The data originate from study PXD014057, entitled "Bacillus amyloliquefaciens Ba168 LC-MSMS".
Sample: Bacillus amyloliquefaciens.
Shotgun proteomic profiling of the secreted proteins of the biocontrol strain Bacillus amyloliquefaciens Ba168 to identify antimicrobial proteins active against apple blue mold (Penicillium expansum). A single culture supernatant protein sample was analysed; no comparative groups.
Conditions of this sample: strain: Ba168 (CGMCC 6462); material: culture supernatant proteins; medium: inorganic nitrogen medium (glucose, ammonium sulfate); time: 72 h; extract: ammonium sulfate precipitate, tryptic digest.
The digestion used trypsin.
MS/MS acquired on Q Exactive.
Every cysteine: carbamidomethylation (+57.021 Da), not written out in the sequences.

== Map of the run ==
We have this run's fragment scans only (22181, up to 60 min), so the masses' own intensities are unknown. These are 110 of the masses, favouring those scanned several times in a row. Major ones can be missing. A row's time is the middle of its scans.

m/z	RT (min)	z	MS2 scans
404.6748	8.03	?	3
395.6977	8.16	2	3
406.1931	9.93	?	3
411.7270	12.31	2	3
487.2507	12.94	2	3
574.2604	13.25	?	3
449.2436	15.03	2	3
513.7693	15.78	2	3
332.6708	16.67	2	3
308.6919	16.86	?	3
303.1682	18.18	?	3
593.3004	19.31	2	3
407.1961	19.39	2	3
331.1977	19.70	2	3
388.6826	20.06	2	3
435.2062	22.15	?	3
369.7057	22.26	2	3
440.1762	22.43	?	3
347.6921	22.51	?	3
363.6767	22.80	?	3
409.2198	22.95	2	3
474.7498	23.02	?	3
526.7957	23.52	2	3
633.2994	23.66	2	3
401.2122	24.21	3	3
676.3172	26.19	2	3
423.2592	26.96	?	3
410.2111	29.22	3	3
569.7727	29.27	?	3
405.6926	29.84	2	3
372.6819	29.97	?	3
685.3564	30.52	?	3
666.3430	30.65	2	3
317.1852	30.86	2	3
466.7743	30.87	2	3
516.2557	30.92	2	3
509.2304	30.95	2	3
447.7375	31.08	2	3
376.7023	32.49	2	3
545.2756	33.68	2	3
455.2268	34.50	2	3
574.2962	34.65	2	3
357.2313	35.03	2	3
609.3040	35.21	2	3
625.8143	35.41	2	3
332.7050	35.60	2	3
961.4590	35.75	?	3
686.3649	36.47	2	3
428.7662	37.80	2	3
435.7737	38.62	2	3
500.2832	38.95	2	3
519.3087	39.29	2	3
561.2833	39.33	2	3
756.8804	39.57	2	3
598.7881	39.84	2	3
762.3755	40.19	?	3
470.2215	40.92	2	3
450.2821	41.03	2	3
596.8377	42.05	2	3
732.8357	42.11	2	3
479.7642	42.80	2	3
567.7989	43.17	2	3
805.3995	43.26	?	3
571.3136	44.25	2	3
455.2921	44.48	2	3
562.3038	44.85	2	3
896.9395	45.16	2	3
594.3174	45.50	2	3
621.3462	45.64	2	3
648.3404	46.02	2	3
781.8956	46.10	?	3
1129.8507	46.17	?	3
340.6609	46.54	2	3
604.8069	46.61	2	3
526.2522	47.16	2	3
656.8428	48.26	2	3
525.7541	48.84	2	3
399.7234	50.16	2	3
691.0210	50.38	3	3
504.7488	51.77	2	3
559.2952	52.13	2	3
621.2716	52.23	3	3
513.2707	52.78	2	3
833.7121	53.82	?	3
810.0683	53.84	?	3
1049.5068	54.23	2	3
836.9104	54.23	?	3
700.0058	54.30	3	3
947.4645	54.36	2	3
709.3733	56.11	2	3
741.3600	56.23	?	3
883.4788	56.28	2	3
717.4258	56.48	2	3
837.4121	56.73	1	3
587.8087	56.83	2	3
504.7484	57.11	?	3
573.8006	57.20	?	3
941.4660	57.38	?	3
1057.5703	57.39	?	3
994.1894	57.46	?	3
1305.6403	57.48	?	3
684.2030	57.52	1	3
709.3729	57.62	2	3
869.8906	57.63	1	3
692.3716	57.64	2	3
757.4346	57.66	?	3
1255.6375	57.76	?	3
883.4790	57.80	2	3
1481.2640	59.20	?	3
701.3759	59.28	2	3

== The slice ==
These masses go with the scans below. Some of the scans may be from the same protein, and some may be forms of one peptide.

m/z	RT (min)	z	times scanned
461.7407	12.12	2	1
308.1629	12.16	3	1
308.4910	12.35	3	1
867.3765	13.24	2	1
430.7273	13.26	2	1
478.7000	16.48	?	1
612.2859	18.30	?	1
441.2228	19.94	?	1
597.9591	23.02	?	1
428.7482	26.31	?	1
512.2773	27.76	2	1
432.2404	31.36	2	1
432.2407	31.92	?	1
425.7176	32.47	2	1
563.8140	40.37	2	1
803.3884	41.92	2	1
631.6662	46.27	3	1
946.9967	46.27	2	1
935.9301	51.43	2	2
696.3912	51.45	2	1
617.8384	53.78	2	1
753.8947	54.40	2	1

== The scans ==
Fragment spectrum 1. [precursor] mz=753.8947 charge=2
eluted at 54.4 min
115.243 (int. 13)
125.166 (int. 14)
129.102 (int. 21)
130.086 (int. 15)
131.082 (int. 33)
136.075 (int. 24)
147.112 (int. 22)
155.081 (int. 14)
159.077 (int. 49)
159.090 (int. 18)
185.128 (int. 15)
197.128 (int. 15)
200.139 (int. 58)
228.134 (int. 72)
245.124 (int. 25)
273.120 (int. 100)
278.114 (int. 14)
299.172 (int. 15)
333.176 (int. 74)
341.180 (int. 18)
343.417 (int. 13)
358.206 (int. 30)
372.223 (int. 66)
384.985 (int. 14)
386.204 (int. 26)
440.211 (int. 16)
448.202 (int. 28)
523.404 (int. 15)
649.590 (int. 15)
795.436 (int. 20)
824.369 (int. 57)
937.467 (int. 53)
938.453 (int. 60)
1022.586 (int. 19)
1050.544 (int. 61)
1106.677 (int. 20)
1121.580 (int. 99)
Explained peaks:
y1 147.112
y3 333.176
y4 448.202
y7 824.369
y8 937.467
y9 1050.544
y10 1121.580
b2 159.077
b3 273.120
b4 386.204
y1-H2O 129.102
y1-NH3 130.086
b5-NH3 440.211
a2 131.082
a3 245.124
a4 358.206
int IA 185.128
int NI-CO 200.139
int NI 228.134
int NY 278.114
int ANI 299.172
Imm-Y 136.075
Putative IDs:
1) SANIALINYVDGEK (0.99)
Protein: Large ribosomal subunit protein uL2 (rplB, A0A0D7XL83)

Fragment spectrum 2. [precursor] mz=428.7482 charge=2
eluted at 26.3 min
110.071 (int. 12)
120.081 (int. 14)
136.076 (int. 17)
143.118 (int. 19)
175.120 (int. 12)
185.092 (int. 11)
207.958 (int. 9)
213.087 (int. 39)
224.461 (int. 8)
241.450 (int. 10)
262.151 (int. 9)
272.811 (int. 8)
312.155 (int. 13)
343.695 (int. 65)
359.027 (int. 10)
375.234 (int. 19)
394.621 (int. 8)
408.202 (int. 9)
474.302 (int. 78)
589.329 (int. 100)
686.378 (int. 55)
Explained peaks:
y1 175.120
y2 262.151
y3 375.234
y4 474.302
y5 589.329
y6 686.378
y6^2 343.695
a2 143.118
int PD-CO 185.092
int PD 213.087
int PDV 312.155
Putative IDs:
1) VAPDVISR (0.99)
Protein: Type I polyketide synthase (PV946_01880, A0AAP3YCJ9)

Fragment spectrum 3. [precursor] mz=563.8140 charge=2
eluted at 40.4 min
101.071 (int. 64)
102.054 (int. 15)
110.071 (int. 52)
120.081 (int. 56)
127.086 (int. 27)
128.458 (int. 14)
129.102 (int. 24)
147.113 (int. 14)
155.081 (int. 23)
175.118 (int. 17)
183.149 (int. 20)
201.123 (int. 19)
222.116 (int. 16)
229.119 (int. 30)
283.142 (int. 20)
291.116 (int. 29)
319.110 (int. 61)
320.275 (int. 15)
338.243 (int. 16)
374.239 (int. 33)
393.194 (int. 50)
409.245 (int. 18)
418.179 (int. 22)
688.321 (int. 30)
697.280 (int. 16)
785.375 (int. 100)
Explained peaks: no ion series assigned
Putative IDs: no reliable match

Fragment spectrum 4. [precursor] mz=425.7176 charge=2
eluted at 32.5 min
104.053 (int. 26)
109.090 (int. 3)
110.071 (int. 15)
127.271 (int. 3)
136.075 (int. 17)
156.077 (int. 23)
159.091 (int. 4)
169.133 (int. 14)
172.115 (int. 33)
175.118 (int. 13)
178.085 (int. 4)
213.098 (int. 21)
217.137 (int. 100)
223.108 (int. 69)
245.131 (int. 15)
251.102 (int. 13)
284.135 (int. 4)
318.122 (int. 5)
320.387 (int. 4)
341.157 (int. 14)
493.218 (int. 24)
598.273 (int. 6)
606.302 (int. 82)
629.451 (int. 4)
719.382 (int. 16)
Explained peaks:
y1 175.118
y4 493.218
y5 606.302
y6 719.382
b2 245.131
y2-NH3 318.122
a2 217.137
Imm-M 104.053
Putative IDs:
1) MILSACR (0.99)
Protein: Large ribosomal subunit protein uL2 (rplB, A0A0D7XL83)

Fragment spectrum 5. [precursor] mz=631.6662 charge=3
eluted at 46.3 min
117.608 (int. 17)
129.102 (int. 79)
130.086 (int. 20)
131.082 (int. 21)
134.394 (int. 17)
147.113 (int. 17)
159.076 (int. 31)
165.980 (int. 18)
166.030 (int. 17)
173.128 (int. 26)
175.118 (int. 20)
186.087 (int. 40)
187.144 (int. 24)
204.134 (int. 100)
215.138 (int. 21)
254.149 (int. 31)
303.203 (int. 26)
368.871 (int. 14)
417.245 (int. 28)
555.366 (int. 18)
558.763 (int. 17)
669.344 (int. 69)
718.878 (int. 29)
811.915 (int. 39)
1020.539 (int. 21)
Explained peaks:
y1 147.113
y2 204.134
y3 303.203
y4 417.245
y12^2 669.344
y13^2 718.878
b2 159.076
y1-H2O 129.102
y1-NH3 130.086
y9-NH3 1020.539
b3-H2O 254.149
a2 131.082
int GQ 186.087
Putative IDs:
1) ASIGQVGNEQHELINVGK (0.90)
Protein: Large ribosomal subunit protein uL2 (rplB, A0A0D7XL83)

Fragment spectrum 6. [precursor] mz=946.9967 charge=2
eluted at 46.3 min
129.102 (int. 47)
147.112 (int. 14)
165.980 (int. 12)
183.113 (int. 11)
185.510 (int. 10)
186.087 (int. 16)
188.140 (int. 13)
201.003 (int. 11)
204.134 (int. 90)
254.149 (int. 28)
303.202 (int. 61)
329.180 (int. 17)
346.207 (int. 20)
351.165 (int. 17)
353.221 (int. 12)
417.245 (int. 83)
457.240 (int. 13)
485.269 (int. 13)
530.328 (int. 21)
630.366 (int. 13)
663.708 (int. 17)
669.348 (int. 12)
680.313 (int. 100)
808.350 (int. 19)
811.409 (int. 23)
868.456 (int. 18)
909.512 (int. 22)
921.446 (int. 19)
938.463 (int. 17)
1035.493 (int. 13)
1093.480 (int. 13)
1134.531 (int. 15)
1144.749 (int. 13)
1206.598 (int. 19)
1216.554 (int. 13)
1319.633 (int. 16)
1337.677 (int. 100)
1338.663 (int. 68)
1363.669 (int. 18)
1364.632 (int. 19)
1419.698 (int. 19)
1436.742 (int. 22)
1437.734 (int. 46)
The same neutral mass as scan 5, at another charge and at about the same time. Recurring here: that scan's y1, y2, y3, y4 and y12^2.
Explained peaks:
y1 147.112
y2 204.134
y3 303.202
y4 417.245
y5 530.328
y8 909.512
y12 1337.677
y12^2 669.348
y13 1436.742
y15^2 811.409
b4 329.180
b5 457.240
b13 1363.669
y1-H2O 129.102
b3-H2O 254.149
int GQ 186.087
Putative IDs:
1) ASIGQVGNEQHELINVGK (0.99)
Protein: Large ribosomal subunit protein uL2 (rplB, A0A0D7XL83)

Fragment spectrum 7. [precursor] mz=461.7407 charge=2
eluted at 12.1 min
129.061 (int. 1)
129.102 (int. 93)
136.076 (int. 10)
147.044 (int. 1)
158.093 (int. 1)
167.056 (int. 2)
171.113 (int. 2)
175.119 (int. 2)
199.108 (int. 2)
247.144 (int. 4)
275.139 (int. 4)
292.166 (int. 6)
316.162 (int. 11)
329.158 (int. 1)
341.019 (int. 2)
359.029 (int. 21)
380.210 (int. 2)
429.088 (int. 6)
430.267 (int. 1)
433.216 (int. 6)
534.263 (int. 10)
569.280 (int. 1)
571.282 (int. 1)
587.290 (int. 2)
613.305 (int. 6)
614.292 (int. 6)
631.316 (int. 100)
Explained peaks:
y1 175.119
y4 433.216
y5 534.263
y6 631.316
y6^2 316.162
y7^2 380.210
b2 292.166
y1-NH3 158.093
y3-NH3 329.158
y6-H2O 613.305
y6-NH3 614.292
b2-NH3 275.139
int PT-CO 171.113
int PT 199.108
Imm-Y 136.076
Putative IDs:
1) YKPTSNGR (0.99)
Protein: Large ribosomal subunit protein uL2 (rplB, A0A0D7XL83)

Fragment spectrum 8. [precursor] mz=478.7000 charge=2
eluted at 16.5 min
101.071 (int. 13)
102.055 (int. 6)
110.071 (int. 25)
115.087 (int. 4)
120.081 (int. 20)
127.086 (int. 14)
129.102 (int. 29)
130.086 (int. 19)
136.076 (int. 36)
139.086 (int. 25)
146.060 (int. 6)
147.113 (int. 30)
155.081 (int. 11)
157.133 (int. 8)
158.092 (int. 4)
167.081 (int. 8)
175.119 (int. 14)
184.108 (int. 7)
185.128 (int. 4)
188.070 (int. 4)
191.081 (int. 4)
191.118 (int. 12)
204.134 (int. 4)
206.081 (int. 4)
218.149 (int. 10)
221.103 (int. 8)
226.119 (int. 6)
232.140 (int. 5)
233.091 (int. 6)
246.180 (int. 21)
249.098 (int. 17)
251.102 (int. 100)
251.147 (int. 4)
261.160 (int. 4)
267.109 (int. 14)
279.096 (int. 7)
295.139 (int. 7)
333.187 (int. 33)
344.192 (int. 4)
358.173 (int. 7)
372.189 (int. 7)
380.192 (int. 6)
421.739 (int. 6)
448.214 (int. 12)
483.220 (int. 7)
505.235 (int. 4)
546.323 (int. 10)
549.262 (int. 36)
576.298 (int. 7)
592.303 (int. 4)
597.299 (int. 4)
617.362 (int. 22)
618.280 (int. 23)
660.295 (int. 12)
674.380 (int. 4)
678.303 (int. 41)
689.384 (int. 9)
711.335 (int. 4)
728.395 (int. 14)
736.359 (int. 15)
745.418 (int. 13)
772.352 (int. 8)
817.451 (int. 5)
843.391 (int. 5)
Explained peaks:
y1 175.119
y2 232.140
y3 333.187
y4 448.214
y5 549.262
y6 678.303
b2 279.096
y1-NH3 158.092
y6-H2O 660.295
a2 251.102
Imm-E 102.055
Imm-Y 136.076
Putative IDs:
1) DYETDTGR (0.98)
Protein: RibTD protein (ribTD, Q9S6M5)

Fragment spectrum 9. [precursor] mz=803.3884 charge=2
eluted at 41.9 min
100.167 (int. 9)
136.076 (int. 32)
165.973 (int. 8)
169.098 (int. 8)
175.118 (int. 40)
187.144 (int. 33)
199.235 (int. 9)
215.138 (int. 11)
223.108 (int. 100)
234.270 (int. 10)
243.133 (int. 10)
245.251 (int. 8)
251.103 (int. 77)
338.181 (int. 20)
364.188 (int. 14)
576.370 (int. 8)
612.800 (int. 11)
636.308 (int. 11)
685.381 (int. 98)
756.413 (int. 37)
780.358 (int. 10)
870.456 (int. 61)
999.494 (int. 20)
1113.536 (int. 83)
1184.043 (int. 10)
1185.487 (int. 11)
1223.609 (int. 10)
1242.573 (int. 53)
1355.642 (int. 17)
Explained peaks:
y1 175.118
y2 338.181
y5 685.381
y6 756.413
y7 870.456
y8 999.494
y9 1113.536
y10 1242.573
b2 251.103
b3 364.188
y10-H2O^2 612.800
a2 223.108
int AP 169.098
int LE-CO 215.138
int LE 243.133
Imm-Y 136.076
Putative IDs:
1) SYLENENAPHLYR (0.99)
Protein: Type I polyketide synthase (PV946_01880, A0AAP3YCJ9)

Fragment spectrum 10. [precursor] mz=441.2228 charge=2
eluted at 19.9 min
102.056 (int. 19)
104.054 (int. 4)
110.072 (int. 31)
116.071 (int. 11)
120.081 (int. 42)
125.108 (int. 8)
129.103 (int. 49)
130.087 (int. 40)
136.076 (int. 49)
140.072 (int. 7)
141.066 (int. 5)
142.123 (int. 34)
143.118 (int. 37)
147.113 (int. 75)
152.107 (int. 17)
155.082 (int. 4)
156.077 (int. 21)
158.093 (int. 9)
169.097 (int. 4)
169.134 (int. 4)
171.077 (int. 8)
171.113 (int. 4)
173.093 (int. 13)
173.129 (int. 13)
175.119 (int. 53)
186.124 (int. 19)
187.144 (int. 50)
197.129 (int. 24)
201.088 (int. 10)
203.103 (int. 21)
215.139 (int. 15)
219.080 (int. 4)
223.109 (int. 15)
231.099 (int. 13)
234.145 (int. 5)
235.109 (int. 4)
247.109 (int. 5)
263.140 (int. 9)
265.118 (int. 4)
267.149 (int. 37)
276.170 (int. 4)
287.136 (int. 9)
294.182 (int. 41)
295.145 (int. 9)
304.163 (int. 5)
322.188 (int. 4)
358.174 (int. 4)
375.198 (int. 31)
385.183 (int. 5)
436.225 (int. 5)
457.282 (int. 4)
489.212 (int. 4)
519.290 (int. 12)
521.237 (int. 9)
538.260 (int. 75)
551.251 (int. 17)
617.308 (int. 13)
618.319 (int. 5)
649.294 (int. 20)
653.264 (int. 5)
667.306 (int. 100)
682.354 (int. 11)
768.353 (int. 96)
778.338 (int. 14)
Explained peaks:
y1 175.119
y2 304.163
y3 375.198
y4 538.260
y5 667.306
y6 768.353
b2 215.139
y1-NH3 158.093
y2-NH3 287.136
y3-NH3 358.174
y4-NH3 521.237
y5-H2O 649.294
b2-H2O 197.129
a2 187.144
int AE-CO 173.093
int AE 201.088
int TE-CO 203.103
int TE 231.099
int YA 235.109
Imm-E 102.056
Imm-Y 136.076
Putative IDs:
1) LTEYAER (0.99)
Protein: Type I polyketide synthase (PV946_01880, A0AAP3YCJ9)

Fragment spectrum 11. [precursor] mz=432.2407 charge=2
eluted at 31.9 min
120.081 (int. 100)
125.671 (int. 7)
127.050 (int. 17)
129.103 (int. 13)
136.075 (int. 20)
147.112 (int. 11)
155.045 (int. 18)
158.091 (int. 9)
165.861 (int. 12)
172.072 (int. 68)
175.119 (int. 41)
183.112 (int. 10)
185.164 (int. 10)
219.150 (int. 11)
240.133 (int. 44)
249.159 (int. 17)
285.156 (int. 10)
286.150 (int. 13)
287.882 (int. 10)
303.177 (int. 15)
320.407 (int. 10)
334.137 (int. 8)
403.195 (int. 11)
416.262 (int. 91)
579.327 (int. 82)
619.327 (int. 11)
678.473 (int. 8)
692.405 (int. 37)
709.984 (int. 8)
Explained peaks:
y1 175.119
y2 303.177
y3 416.262
y4 579.327
y5 692.405
b2 172.072
b3 285.156
y1-NH3 158.091
y2-NH3 286.150
b2-NH3 155.045
Imm-Y 136.075
Putative IDs:
1) GNLYLQR (0.99)
Protein: Uncharacterized protein (BKP66_08740, A0AAP7N7G9)

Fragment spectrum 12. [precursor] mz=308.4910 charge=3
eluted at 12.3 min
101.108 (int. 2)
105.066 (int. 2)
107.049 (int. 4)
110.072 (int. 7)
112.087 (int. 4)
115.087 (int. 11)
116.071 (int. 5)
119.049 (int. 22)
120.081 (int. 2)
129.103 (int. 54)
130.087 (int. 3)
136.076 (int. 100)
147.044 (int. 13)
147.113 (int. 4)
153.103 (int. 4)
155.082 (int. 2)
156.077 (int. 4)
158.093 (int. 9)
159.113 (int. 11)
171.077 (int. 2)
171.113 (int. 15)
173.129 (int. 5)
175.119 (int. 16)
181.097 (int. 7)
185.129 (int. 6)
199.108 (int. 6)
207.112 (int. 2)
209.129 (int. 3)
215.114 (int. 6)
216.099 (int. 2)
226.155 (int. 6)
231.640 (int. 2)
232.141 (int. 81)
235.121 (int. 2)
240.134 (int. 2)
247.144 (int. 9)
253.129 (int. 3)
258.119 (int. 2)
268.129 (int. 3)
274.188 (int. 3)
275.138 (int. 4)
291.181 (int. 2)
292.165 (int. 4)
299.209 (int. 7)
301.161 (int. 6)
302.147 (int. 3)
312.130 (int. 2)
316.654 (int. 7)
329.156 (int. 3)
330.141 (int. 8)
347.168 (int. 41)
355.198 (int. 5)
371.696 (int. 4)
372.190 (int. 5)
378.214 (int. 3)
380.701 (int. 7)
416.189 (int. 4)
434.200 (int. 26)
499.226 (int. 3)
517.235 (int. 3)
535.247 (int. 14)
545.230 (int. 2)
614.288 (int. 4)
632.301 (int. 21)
Compared with scan 7, the neutral mass is about 0.98 Da heavier. Shared peaks include scan 7's b2 and y1. Shifted by that mass, divided by the ion's charge: that scan's y4 to 434.200, y5 to 535.247, y6 to 632.301, y6^2 to 316.654, y7^2 to 380.701.
Explained peaks:
y1 175.119
y2 232.141
y3 347.168
y4 434.200
y5 535.247
y5^2 268.129
y6 632.301
y6^2 316.654
y7^2 380.701
b2 292.165
y1-NH3 158.093
y2-NH3 215.114
y3-H2O 329.156
y3-NH3 330.141
y4-H2O 416.189
y5-H2O 517.235
y6-H2O 614.288
y7-H2O^2 371.696
b2-NH3 275.138
b3-NH3 372.190
int PT-CO 171.113
int PT-H2O 181.097
int PT 199.108
int KP 226.155
Imm-K 101.108
Imm-R-NH3 112.087
Imm-Y 136.076
Putative IDs:
1) YKPTSN(deam)GR (0.99)
Protein: Large ribosomal subunit protein uL2 (rplB, A0A0D7XL83)

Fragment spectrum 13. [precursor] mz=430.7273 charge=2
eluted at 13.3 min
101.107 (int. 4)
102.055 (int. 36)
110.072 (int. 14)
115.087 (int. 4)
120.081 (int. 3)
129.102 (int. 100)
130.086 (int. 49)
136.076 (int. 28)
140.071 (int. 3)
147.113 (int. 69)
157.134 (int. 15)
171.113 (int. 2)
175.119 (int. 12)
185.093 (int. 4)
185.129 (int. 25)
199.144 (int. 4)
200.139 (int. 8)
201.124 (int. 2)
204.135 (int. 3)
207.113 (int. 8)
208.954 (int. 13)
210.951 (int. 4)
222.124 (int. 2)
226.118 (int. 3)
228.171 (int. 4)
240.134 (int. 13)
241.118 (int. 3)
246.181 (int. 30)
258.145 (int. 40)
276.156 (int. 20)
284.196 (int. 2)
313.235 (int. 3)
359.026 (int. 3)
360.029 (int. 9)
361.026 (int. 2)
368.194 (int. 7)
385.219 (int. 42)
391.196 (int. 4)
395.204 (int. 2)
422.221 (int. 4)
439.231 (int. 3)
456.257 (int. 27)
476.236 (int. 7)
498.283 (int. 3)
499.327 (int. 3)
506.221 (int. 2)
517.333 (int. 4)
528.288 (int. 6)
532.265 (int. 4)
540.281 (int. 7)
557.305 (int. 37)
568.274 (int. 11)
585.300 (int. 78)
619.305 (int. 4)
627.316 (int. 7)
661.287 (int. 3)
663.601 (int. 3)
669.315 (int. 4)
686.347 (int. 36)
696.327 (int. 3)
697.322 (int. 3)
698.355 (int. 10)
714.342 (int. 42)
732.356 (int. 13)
Explained peaks:
y1 147.113
y2 276.156
y4 476.236
b3 385.219
b4 456.257
b5 585.300
b6 714.342
y1-H2O 129.102
y1-NH3 130.086
y2-H2O 258.145
b3-NH3 368.194
b4-NH3 439.231
b5-NH3 568.274
b6-H2O 696.327
b6-NH3 697.322
a5 557.305
a6 686.347
Imm-K 101.107
Imm-E 102.055
Putative IDs:
1) RLDAEEK (0.95)
Protein: Type I polyketide synthase (PV946_01880, A0AAP3YCJ9)

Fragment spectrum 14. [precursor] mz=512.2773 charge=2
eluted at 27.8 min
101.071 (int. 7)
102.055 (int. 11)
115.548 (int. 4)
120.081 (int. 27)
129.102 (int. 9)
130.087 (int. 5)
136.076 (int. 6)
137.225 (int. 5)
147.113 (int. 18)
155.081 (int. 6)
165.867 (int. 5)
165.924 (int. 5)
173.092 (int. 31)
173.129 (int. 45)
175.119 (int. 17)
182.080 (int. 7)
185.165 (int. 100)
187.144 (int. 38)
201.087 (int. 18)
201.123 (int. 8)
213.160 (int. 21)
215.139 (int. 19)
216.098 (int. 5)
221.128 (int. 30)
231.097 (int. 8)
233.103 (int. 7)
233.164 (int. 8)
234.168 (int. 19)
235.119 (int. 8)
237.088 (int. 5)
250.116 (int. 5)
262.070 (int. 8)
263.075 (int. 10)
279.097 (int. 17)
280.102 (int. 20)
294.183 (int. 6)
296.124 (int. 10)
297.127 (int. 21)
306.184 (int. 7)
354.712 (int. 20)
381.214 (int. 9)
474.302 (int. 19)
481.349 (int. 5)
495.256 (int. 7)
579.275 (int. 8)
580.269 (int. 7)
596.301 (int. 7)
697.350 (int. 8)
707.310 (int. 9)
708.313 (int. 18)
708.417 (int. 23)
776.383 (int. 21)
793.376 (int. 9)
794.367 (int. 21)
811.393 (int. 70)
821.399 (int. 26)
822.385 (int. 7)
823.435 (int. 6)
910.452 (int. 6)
Explained peaks:
y1 147.113
y2 294.183
y3 381.214
y4 495.256
y5 596.301
y6 697.350
y7 811.393
y8 910.452
b2 213.160
y1-H2O 129.102
y1-NH3 130.087
y5-NH3 579.275
y7-H2O 793.376
y7-NH3 794.367
a2 185.165
Imm-F 120.081
Putative IDs:
1) LVNTTNSFK (0.99)
Protein: Uncharacterized protein (BKP66_08740, A0AAP7N7G9)

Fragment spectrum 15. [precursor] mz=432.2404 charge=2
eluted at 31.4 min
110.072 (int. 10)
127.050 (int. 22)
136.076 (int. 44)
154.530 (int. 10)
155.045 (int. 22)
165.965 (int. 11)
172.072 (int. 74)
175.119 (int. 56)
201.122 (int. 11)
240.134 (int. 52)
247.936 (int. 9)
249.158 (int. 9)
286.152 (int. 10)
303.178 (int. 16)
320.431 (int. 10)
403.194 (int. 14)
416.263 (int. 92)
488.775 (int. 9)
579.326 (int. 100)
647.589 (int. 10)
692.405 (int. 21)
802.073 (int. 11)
Same precursor as scan 11. Recurring here: that scan's b2, y1, y2, y3, y4 and y5.
Explained peaks:
y1 175.119
y2 303.178
y3 416.263
y4 579.326
y5 692.405
b2 172.072
y2-NH3 286.152
b2-NH3 155.045
Imm-Y 136.076
Putative IDs:
1) GNLYLQR (0.99)
Protein: Uncharacterized protein (BKP66_08740, A0AAP7N7G9)

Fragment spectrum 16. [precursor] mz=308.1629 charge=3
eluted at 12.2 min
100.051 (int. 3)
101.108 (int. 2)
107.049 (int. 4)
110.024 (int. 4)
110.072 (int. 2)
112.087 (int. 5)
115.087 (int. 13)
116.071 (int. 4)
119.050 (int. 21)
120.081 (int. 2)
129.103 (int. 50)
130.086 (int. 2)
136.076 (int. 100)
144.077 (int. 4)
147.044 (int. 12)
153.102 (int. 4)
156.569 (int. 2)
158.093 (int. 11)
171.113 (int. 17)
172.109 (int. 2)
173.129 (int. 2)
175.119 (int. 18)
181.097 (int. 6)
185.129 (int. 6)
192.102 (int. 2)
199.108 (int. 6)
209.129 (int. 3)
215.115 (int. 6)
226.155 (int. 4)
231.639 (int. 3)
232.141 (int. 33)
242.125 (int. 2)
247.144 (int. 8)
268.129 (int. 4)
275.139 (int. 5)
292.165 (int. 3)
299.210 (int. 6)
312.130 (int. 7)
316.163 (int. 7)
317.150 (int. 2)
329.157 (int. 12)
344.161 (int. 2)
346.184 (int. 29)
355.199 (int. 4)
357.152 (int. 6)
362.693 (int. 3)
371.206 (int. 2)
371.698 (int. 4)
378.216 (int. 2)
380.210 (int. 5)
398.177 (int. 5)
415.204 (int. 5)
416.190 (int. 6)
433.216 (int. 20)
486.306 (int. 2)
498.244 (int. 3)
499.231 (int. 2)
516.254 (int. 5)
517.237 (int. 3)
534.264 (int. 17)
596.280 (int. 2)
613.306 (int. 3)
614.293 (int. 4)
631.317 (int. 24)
The same neutral mass as scan 7, in a different charge state and at about the same time. The peaks in common include that scan's b2, y1, y4, y5, y6, y6^2 and y7^2.
Explained peaks:
y1 175.119
y2 232.141
y3 346.184
y4 433.216
y5 534.264
y6 631.317
y6^2 316.163
y7^2 380.210
b2 292.165
y1-NH3 158.093
y2-NH3 215.115
y3-NH3 329.157
y4-H2O 415.204
y4-NH3 416.190
y5-H2O 516.254
y5-NH3 517.237
y6-H2O 613.306
y6-NH3 614.293
y7-NH3^2 371.698
b2-NH3 275.139
b3-H2O 371.206
int PT-CO 171.113
int PT-H2O 181.097
int PT 199.108
int KP 226.155
Imm-K 101.108
Imm-R-NH3 112.087
Imm-Y 136.076
Putative IDs:
1) YKPTSNGR (0.99)
Protein: Large ribosomal subunit protein uL2 (rplB, A0A0D7XL83)

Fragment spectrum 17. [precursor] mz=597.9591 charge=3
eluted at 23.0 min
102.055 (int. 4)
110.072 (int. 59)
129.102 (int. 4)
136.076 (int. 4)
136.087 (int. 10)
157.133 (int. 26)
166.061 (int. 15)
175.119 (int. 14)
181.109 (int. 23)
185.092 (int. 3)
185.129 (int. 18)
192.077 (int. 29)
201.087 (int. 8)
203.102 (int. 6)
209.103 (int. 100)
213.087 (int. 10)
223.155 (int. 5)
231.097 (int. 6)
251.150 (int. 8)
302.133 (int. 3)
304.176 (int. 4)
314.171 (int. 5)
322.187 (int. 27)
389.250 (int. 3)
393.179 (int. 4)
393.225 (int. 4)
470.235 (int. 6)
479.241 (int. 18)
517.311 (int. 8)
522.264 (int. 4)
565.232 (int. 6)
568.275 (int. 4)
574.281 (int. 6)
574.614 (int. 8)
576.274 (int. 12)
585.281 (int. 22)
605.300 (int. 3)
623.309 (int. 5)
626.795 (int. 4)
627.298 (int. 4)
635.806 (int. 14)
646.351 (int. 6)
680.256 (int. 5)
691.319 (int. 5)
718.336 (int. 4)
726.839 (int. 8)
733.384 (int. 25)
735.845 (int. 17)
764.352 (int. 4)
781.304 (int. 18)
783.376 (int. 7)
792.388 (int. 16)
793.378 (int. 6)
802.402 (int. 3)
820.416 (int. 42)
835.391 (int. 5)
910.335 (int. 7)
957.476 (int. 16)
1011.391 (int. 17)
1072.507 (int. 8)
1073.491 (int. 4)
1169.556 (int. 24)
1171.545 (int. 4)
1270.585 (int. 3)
Explained peaks:
y1 175.119
y3 389.250
y4 517.311
y5 646.351
y6 733.384
y7 820.416
y8 957.476
y8^2 479.241
y9 1072.507
y10 1169.556
y10^2 585.281
y11^2 635.806
y13^2 735.845
y14^2 792.388
y15^3 574.281
b2 209.103
b3 322.187
b4 393.225
b5 522.264
b6 623.309
b8 835.391
y7-H2O 802.402
y8-H2O^2 470.235
y10-H2O^2 576.274
y11-H2O^2 626.795
y11-NH3^2 627.298
y12-H2O^2 691.319
y13-H2O^2 726.839
y14-H2O^2 783.376
b3-H2O 304.176
b6-H2O 605.300
a2 181.109
int PD-CO 185.092
int AE 201.087
int ET-CO 203.102
int PD 213.087
int HL-CO 223.155
int ET 231.097
int HL 251.150
int AET 302.133
int LAE 314.171
Imm-E 102.055
Imm-H 110.072
y15^3 iso1 574.614
Putative IDs:
1) AHLAETPDHSSEQTLR (0.99)
Protein: Type I polyketide synthase (PV946_01880, A0AAP3YCJ9)
Apparently also in the isolation window: ALTETDGDMDK [z=2] - b2 185.129, y3 393.179, y5 565.232, y6 680.256, y7 781.304, y9 1011.391

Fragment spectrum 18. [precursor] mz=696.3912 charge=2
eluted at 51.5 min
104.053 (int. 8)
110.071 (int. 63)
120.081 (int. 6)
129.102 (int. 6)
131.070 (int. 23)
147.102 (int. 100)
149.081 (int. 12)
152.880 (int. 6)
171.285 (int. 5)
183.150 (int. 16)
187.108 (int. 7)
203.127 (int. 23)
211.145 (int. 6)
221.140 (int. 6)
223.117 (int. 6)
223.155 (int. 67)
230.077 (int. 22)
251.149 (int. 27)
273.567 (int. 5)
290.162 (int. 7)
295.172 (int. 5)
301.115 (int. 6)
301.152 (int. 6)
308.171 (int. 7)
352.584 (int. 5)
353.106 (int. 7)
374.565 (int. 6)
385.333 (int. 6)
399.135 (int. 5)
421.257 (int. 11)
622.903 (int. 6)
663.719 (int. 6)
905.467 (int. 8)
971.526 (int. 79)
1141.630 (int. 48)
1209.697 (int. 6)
Explained peaks:
y10 971.526
y12 1141.630
b2 251.149
b3 308.171
b4 421.257
b3-H2O 290.162
a2 223.155
int LP-CO 183.150
int LP 211.145
Imm-H 110.071
Putative IDs:
1) HIGLPGGISSIANR (0.60)
Protein: Type I polyketide synthase (PV946_01880, A0AAP3YCJ9), if the peptide is right

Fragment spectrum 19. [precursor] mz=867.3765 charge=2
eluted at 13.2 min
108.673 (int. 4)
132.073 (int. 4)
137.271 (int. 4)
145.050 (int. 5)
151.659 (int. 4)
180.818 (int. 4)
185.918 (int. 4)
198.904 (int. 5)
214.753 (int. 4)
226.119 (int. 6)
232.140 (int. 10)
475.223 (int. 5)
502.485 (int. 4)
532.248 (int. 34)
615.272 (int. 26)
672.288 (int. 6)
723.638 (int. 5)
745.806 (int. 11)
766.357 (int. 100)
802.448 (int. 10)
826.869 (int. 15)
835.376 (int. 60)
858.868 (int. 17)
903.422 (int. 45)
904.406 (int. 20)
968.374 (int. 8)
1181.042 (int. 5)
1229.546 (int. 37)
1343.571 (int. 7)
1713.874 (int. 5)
Explained peaks:
y2 232.140
y5 475.223
y6 532.248
y8 766.357
y9 903.422
y12 1229.546
y12^2 615.272
y13 1343.571
y13^2 672.288
y14^2 745.806
b9 968.374
b3-H2O 226.119
prec-CH4SO^2 835.376
prec-NH3^2 858.868
Putative IDs:
1) GSVM(ox)NPNDHPHGGGEGR (0.99)
Protein: Large ribosomal subunit protein uL2 (rplB, A0A0D7XL83)

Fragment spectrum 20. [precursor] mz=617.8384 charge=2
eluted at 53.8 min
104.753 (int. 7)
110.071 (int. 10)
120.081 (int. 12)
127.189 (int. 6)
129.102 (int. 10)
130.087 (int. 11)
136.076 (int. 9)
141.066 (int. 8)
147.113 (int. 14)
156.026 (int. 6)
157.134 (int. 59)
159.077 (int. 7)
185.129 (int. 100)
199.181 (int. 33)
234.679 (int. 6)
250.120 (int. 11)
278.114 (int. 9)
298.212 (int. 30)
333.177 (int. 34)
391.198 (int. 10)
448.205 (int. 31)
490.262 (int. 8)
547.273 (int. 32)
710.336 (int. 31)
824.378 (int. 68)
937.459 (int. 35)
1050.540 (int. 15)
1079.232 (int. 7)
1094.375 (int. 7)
Compared with scan 1, this peptide measures about 272.11 Da lighter. The peaks in common include scan 1's y1, y3, y4, y7, y8 and y9.
Explained peaks:
y1 147.113
y3 333.177
y4 448.205
y5 547.273
y6 710.336
y7 824.378
y8 937.459
y9 1050.540
b2 185.129
b3 298.212
y1-H2O 129.102
y1-NH3 130.087
a2 157.134
int NY-CO 250.120
int NY 278.114
int INY 391.198
Imm-Y 136.076
Putative IDs:
1) IALINYVDGEK (0.99)
Protein: Large ribosomal subunit protein uL2 (rplB, A0A0D7XL83)

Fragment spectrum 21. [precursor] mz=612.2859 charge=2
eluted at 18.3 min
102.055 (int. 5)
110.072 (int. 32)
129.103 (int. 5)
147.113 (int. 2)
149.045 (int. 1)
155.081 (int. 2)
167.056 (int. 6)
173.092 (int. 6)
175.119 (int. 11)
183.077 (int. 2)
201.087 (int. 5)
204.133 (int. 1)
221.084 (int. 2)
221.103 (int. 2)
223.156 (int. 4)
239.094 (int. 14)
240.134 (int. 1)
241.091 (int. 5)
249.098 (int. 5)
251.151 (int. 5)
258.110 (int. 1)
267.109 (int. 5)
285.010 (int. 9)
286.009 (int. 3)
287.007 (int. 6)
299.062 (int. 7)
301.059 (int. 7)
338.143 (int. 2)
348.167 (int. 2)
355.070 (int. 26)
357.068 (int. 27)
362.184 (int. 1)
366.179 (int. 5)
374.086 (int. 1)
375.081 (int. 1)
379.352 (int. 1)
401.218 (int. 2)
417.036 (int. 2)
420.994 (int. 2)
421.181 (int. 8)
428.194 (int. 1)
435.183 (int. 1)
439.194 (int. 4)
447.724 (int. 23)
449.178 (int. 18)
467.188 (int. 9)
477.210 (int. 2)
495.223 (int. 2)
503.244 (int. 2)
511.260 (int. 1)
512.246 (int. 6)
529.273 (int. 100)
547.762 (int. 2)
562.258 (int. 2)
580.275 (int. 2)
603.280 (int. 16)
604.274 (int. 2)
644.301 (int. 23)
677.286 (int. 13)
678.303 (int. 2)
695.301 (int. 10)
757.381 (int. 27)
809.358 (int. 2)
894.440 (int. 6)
Explained peaks:
y1 175.119
y4 529.273
y5 644.301
y6 757.381
y7 894.440
y7^2 447.724
y8^2 512.246
y9^2 547.762
b2 201.087
b4 467.188
b5 580.275
b6 695.301
y4-H2O 511.260
y8-H2O^2 503.244
b2-H2O 183.077
b4-H2O 449.178
b5-H2O 562.258
b6-H2O 677.286
a1 102.055
a2 173.092
a4 439.194
prec-H2O^2 603.280
int HL-CO 223.156
int EH-H2O 249.098
int HL 251.151
int QE 258.110
int EH 267.109
int AEH 338.143
int HLD 366.179
int EHLD 495.223
Imm-H 110.072
Putative IDs:
1) EAEHLDPQER (0.99)
Protein: Type I polyketide synthase (PV946_01880, A0AAP3YCJ9)

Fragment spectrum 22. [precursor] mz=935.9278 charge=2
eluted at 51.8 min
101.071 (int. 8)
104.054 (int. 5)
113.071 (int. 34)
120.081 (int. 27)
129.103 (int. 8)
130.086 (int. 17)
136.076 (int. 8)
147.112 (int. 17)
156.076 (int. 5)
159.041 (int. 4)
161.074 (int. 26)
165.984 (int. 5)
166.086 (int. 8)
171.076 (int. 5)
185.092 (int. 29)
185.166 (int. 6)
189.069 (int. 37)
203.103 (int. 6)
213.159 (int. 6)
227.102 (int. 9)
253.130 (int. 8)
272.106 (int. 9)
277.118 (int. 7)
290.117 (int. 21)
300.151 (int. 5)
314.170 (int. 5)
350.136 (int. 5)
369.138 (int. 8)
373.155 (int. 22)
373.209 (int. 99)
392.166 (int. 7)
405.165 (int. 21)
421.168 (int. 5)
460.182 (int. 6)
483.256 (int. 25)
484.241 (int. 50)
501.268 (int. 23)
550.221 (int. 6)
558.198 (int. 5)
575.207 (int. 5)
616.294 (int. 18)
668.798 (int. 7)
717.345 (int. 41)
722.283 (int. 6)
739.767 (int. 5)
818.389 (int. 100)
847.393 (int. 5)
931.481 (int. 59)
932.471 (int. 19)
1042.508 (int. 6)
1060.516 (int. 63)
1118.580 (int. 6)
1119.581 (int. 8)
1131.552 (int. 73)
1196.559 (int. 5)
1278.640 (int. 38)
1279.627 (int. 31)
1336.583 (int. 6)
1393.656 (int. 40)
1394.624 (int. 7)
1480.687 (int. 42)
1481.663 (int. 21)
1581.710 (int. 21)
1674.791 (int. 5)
Explained peaks:
y1 147.112
y3 373.209
y4 501.268
y5 616.294
y6 717.345
y7 818.389
y8 931.481
y9 1060.516
y10 1131.552
y11 1278.640
y12 1393.656
y13 1480.687
y14 1581.710
b2 189.069
b3 290.117
y1-H2O 129.103
y1-NH3 130.086
y4-H2O 483.256
y4-NH3 484.241
y9-H2O 1042.508
b3-H2O 272.106
b4-H2O 373.155
b5-H2O 460.182
b6-H2O 575.207
b7-H2O 722.283
a2 161.074
int TT-H2O 185.092
int TT 203.103
int PE 227.102
int AEI 314.170
int SDF 350.136
int TTSD 405.165
Imm-Q 101.071
Imm-M 104.054
Imm-F 120.081
Putative IDs:
1) GMTTSDFAEITTDQPEK (0.90)
Protein: Large ribosomal subunit protein uL2 (rplB, A0A0D7XL83)

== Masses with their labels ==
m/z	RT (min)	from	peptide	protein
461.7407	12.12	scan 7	YKPTSNGR	rplB
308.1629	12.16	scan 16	YKPTSNGR	rplB
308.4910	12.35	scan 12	YKPTSN(deam)GR	rplB
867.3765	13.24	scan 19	GSVM(ox)NPNDHPHGGGEGR	rplB
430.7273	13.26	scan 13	RLDAEEK	Type I polyketide synthase (A0AAP3YCJ9)
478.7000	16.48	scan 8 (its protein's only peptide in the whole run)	DYETDTGR	ribTD (rests on one peptide)
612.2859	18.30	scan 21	EAEHLDPQER	Type I polyketide synthase (A0AAP3YCJ9)
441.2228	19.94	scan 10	LTEYAER	Type I polyketide synthase (A0AAP3YCJ9)
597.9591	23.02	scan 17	AHLAETPDHSSEQTLR	Type I polyketide synthase (A0AAP3YCJ9)
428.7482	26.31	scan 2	VAPDVISR	Type I polyketide synthase (A0AAP3YCJ9)
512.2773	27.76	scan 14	LVNTTNSFK	Uncharacterized protein (A0AAP7N7G9)
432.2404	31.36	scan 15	GNLYLQR	Uncharacterized protein (A0AAP7N7G9)
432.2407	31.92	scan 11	GNLYLQR	Uncharacterized protein (A0AAP7N7G9)
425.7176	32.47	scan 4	MILSACR	rplB
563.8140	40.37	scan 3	no label	-
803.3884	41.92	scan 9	SYLENENAPHLYR	Type I polyketide synthase (A0AAP3YCJ9)
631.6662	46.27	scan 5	ASIGQVGNEQHELINVGK	rplB
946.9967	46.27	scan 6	ASIGQVGNEQHELINVGK	rplB
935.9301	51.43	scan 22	GMTTSDFAEITTDQPEK	rplB
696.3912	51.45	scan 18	HIGLPGGISSIANR (uncertain)	Type I polyketide synthase (A0AAP3YCJ9), if the peptide is right
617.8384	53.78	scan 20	IALINYVDGEK	rplB
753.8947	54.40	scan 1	SANIALINYVDGEK	rplB

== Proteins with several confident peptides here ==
- Scans 1, 4, 5, 6, 7, 12, 16, 19, 20 and 22: 7 peptides of Large ribosomal subunit protein uL2 (rplB, A0A0D7XL83). These scans cover residues 6-13, 15-31, 88-101, 183-207 and 222-238 of its 277 residues.
- Scans 2, 9, 10, 13, 17 and 21: 6 peptides of Type I polyketide synthase (PV946_01880, A0AAP3YCJ9). These scans cover residues 111-117, 490-497, 734-743, 1106-1112, 1161-1173 and 1604-1619 of its 2050 residues. Scan 18 may belong here too.
- Scans 11, 14 and 15: 2 peptides of Uncharacterized protein (BKP66_08740, A0AAP7N7G9). These scans cover residues 73-79 and 124-132 of its 135 residues.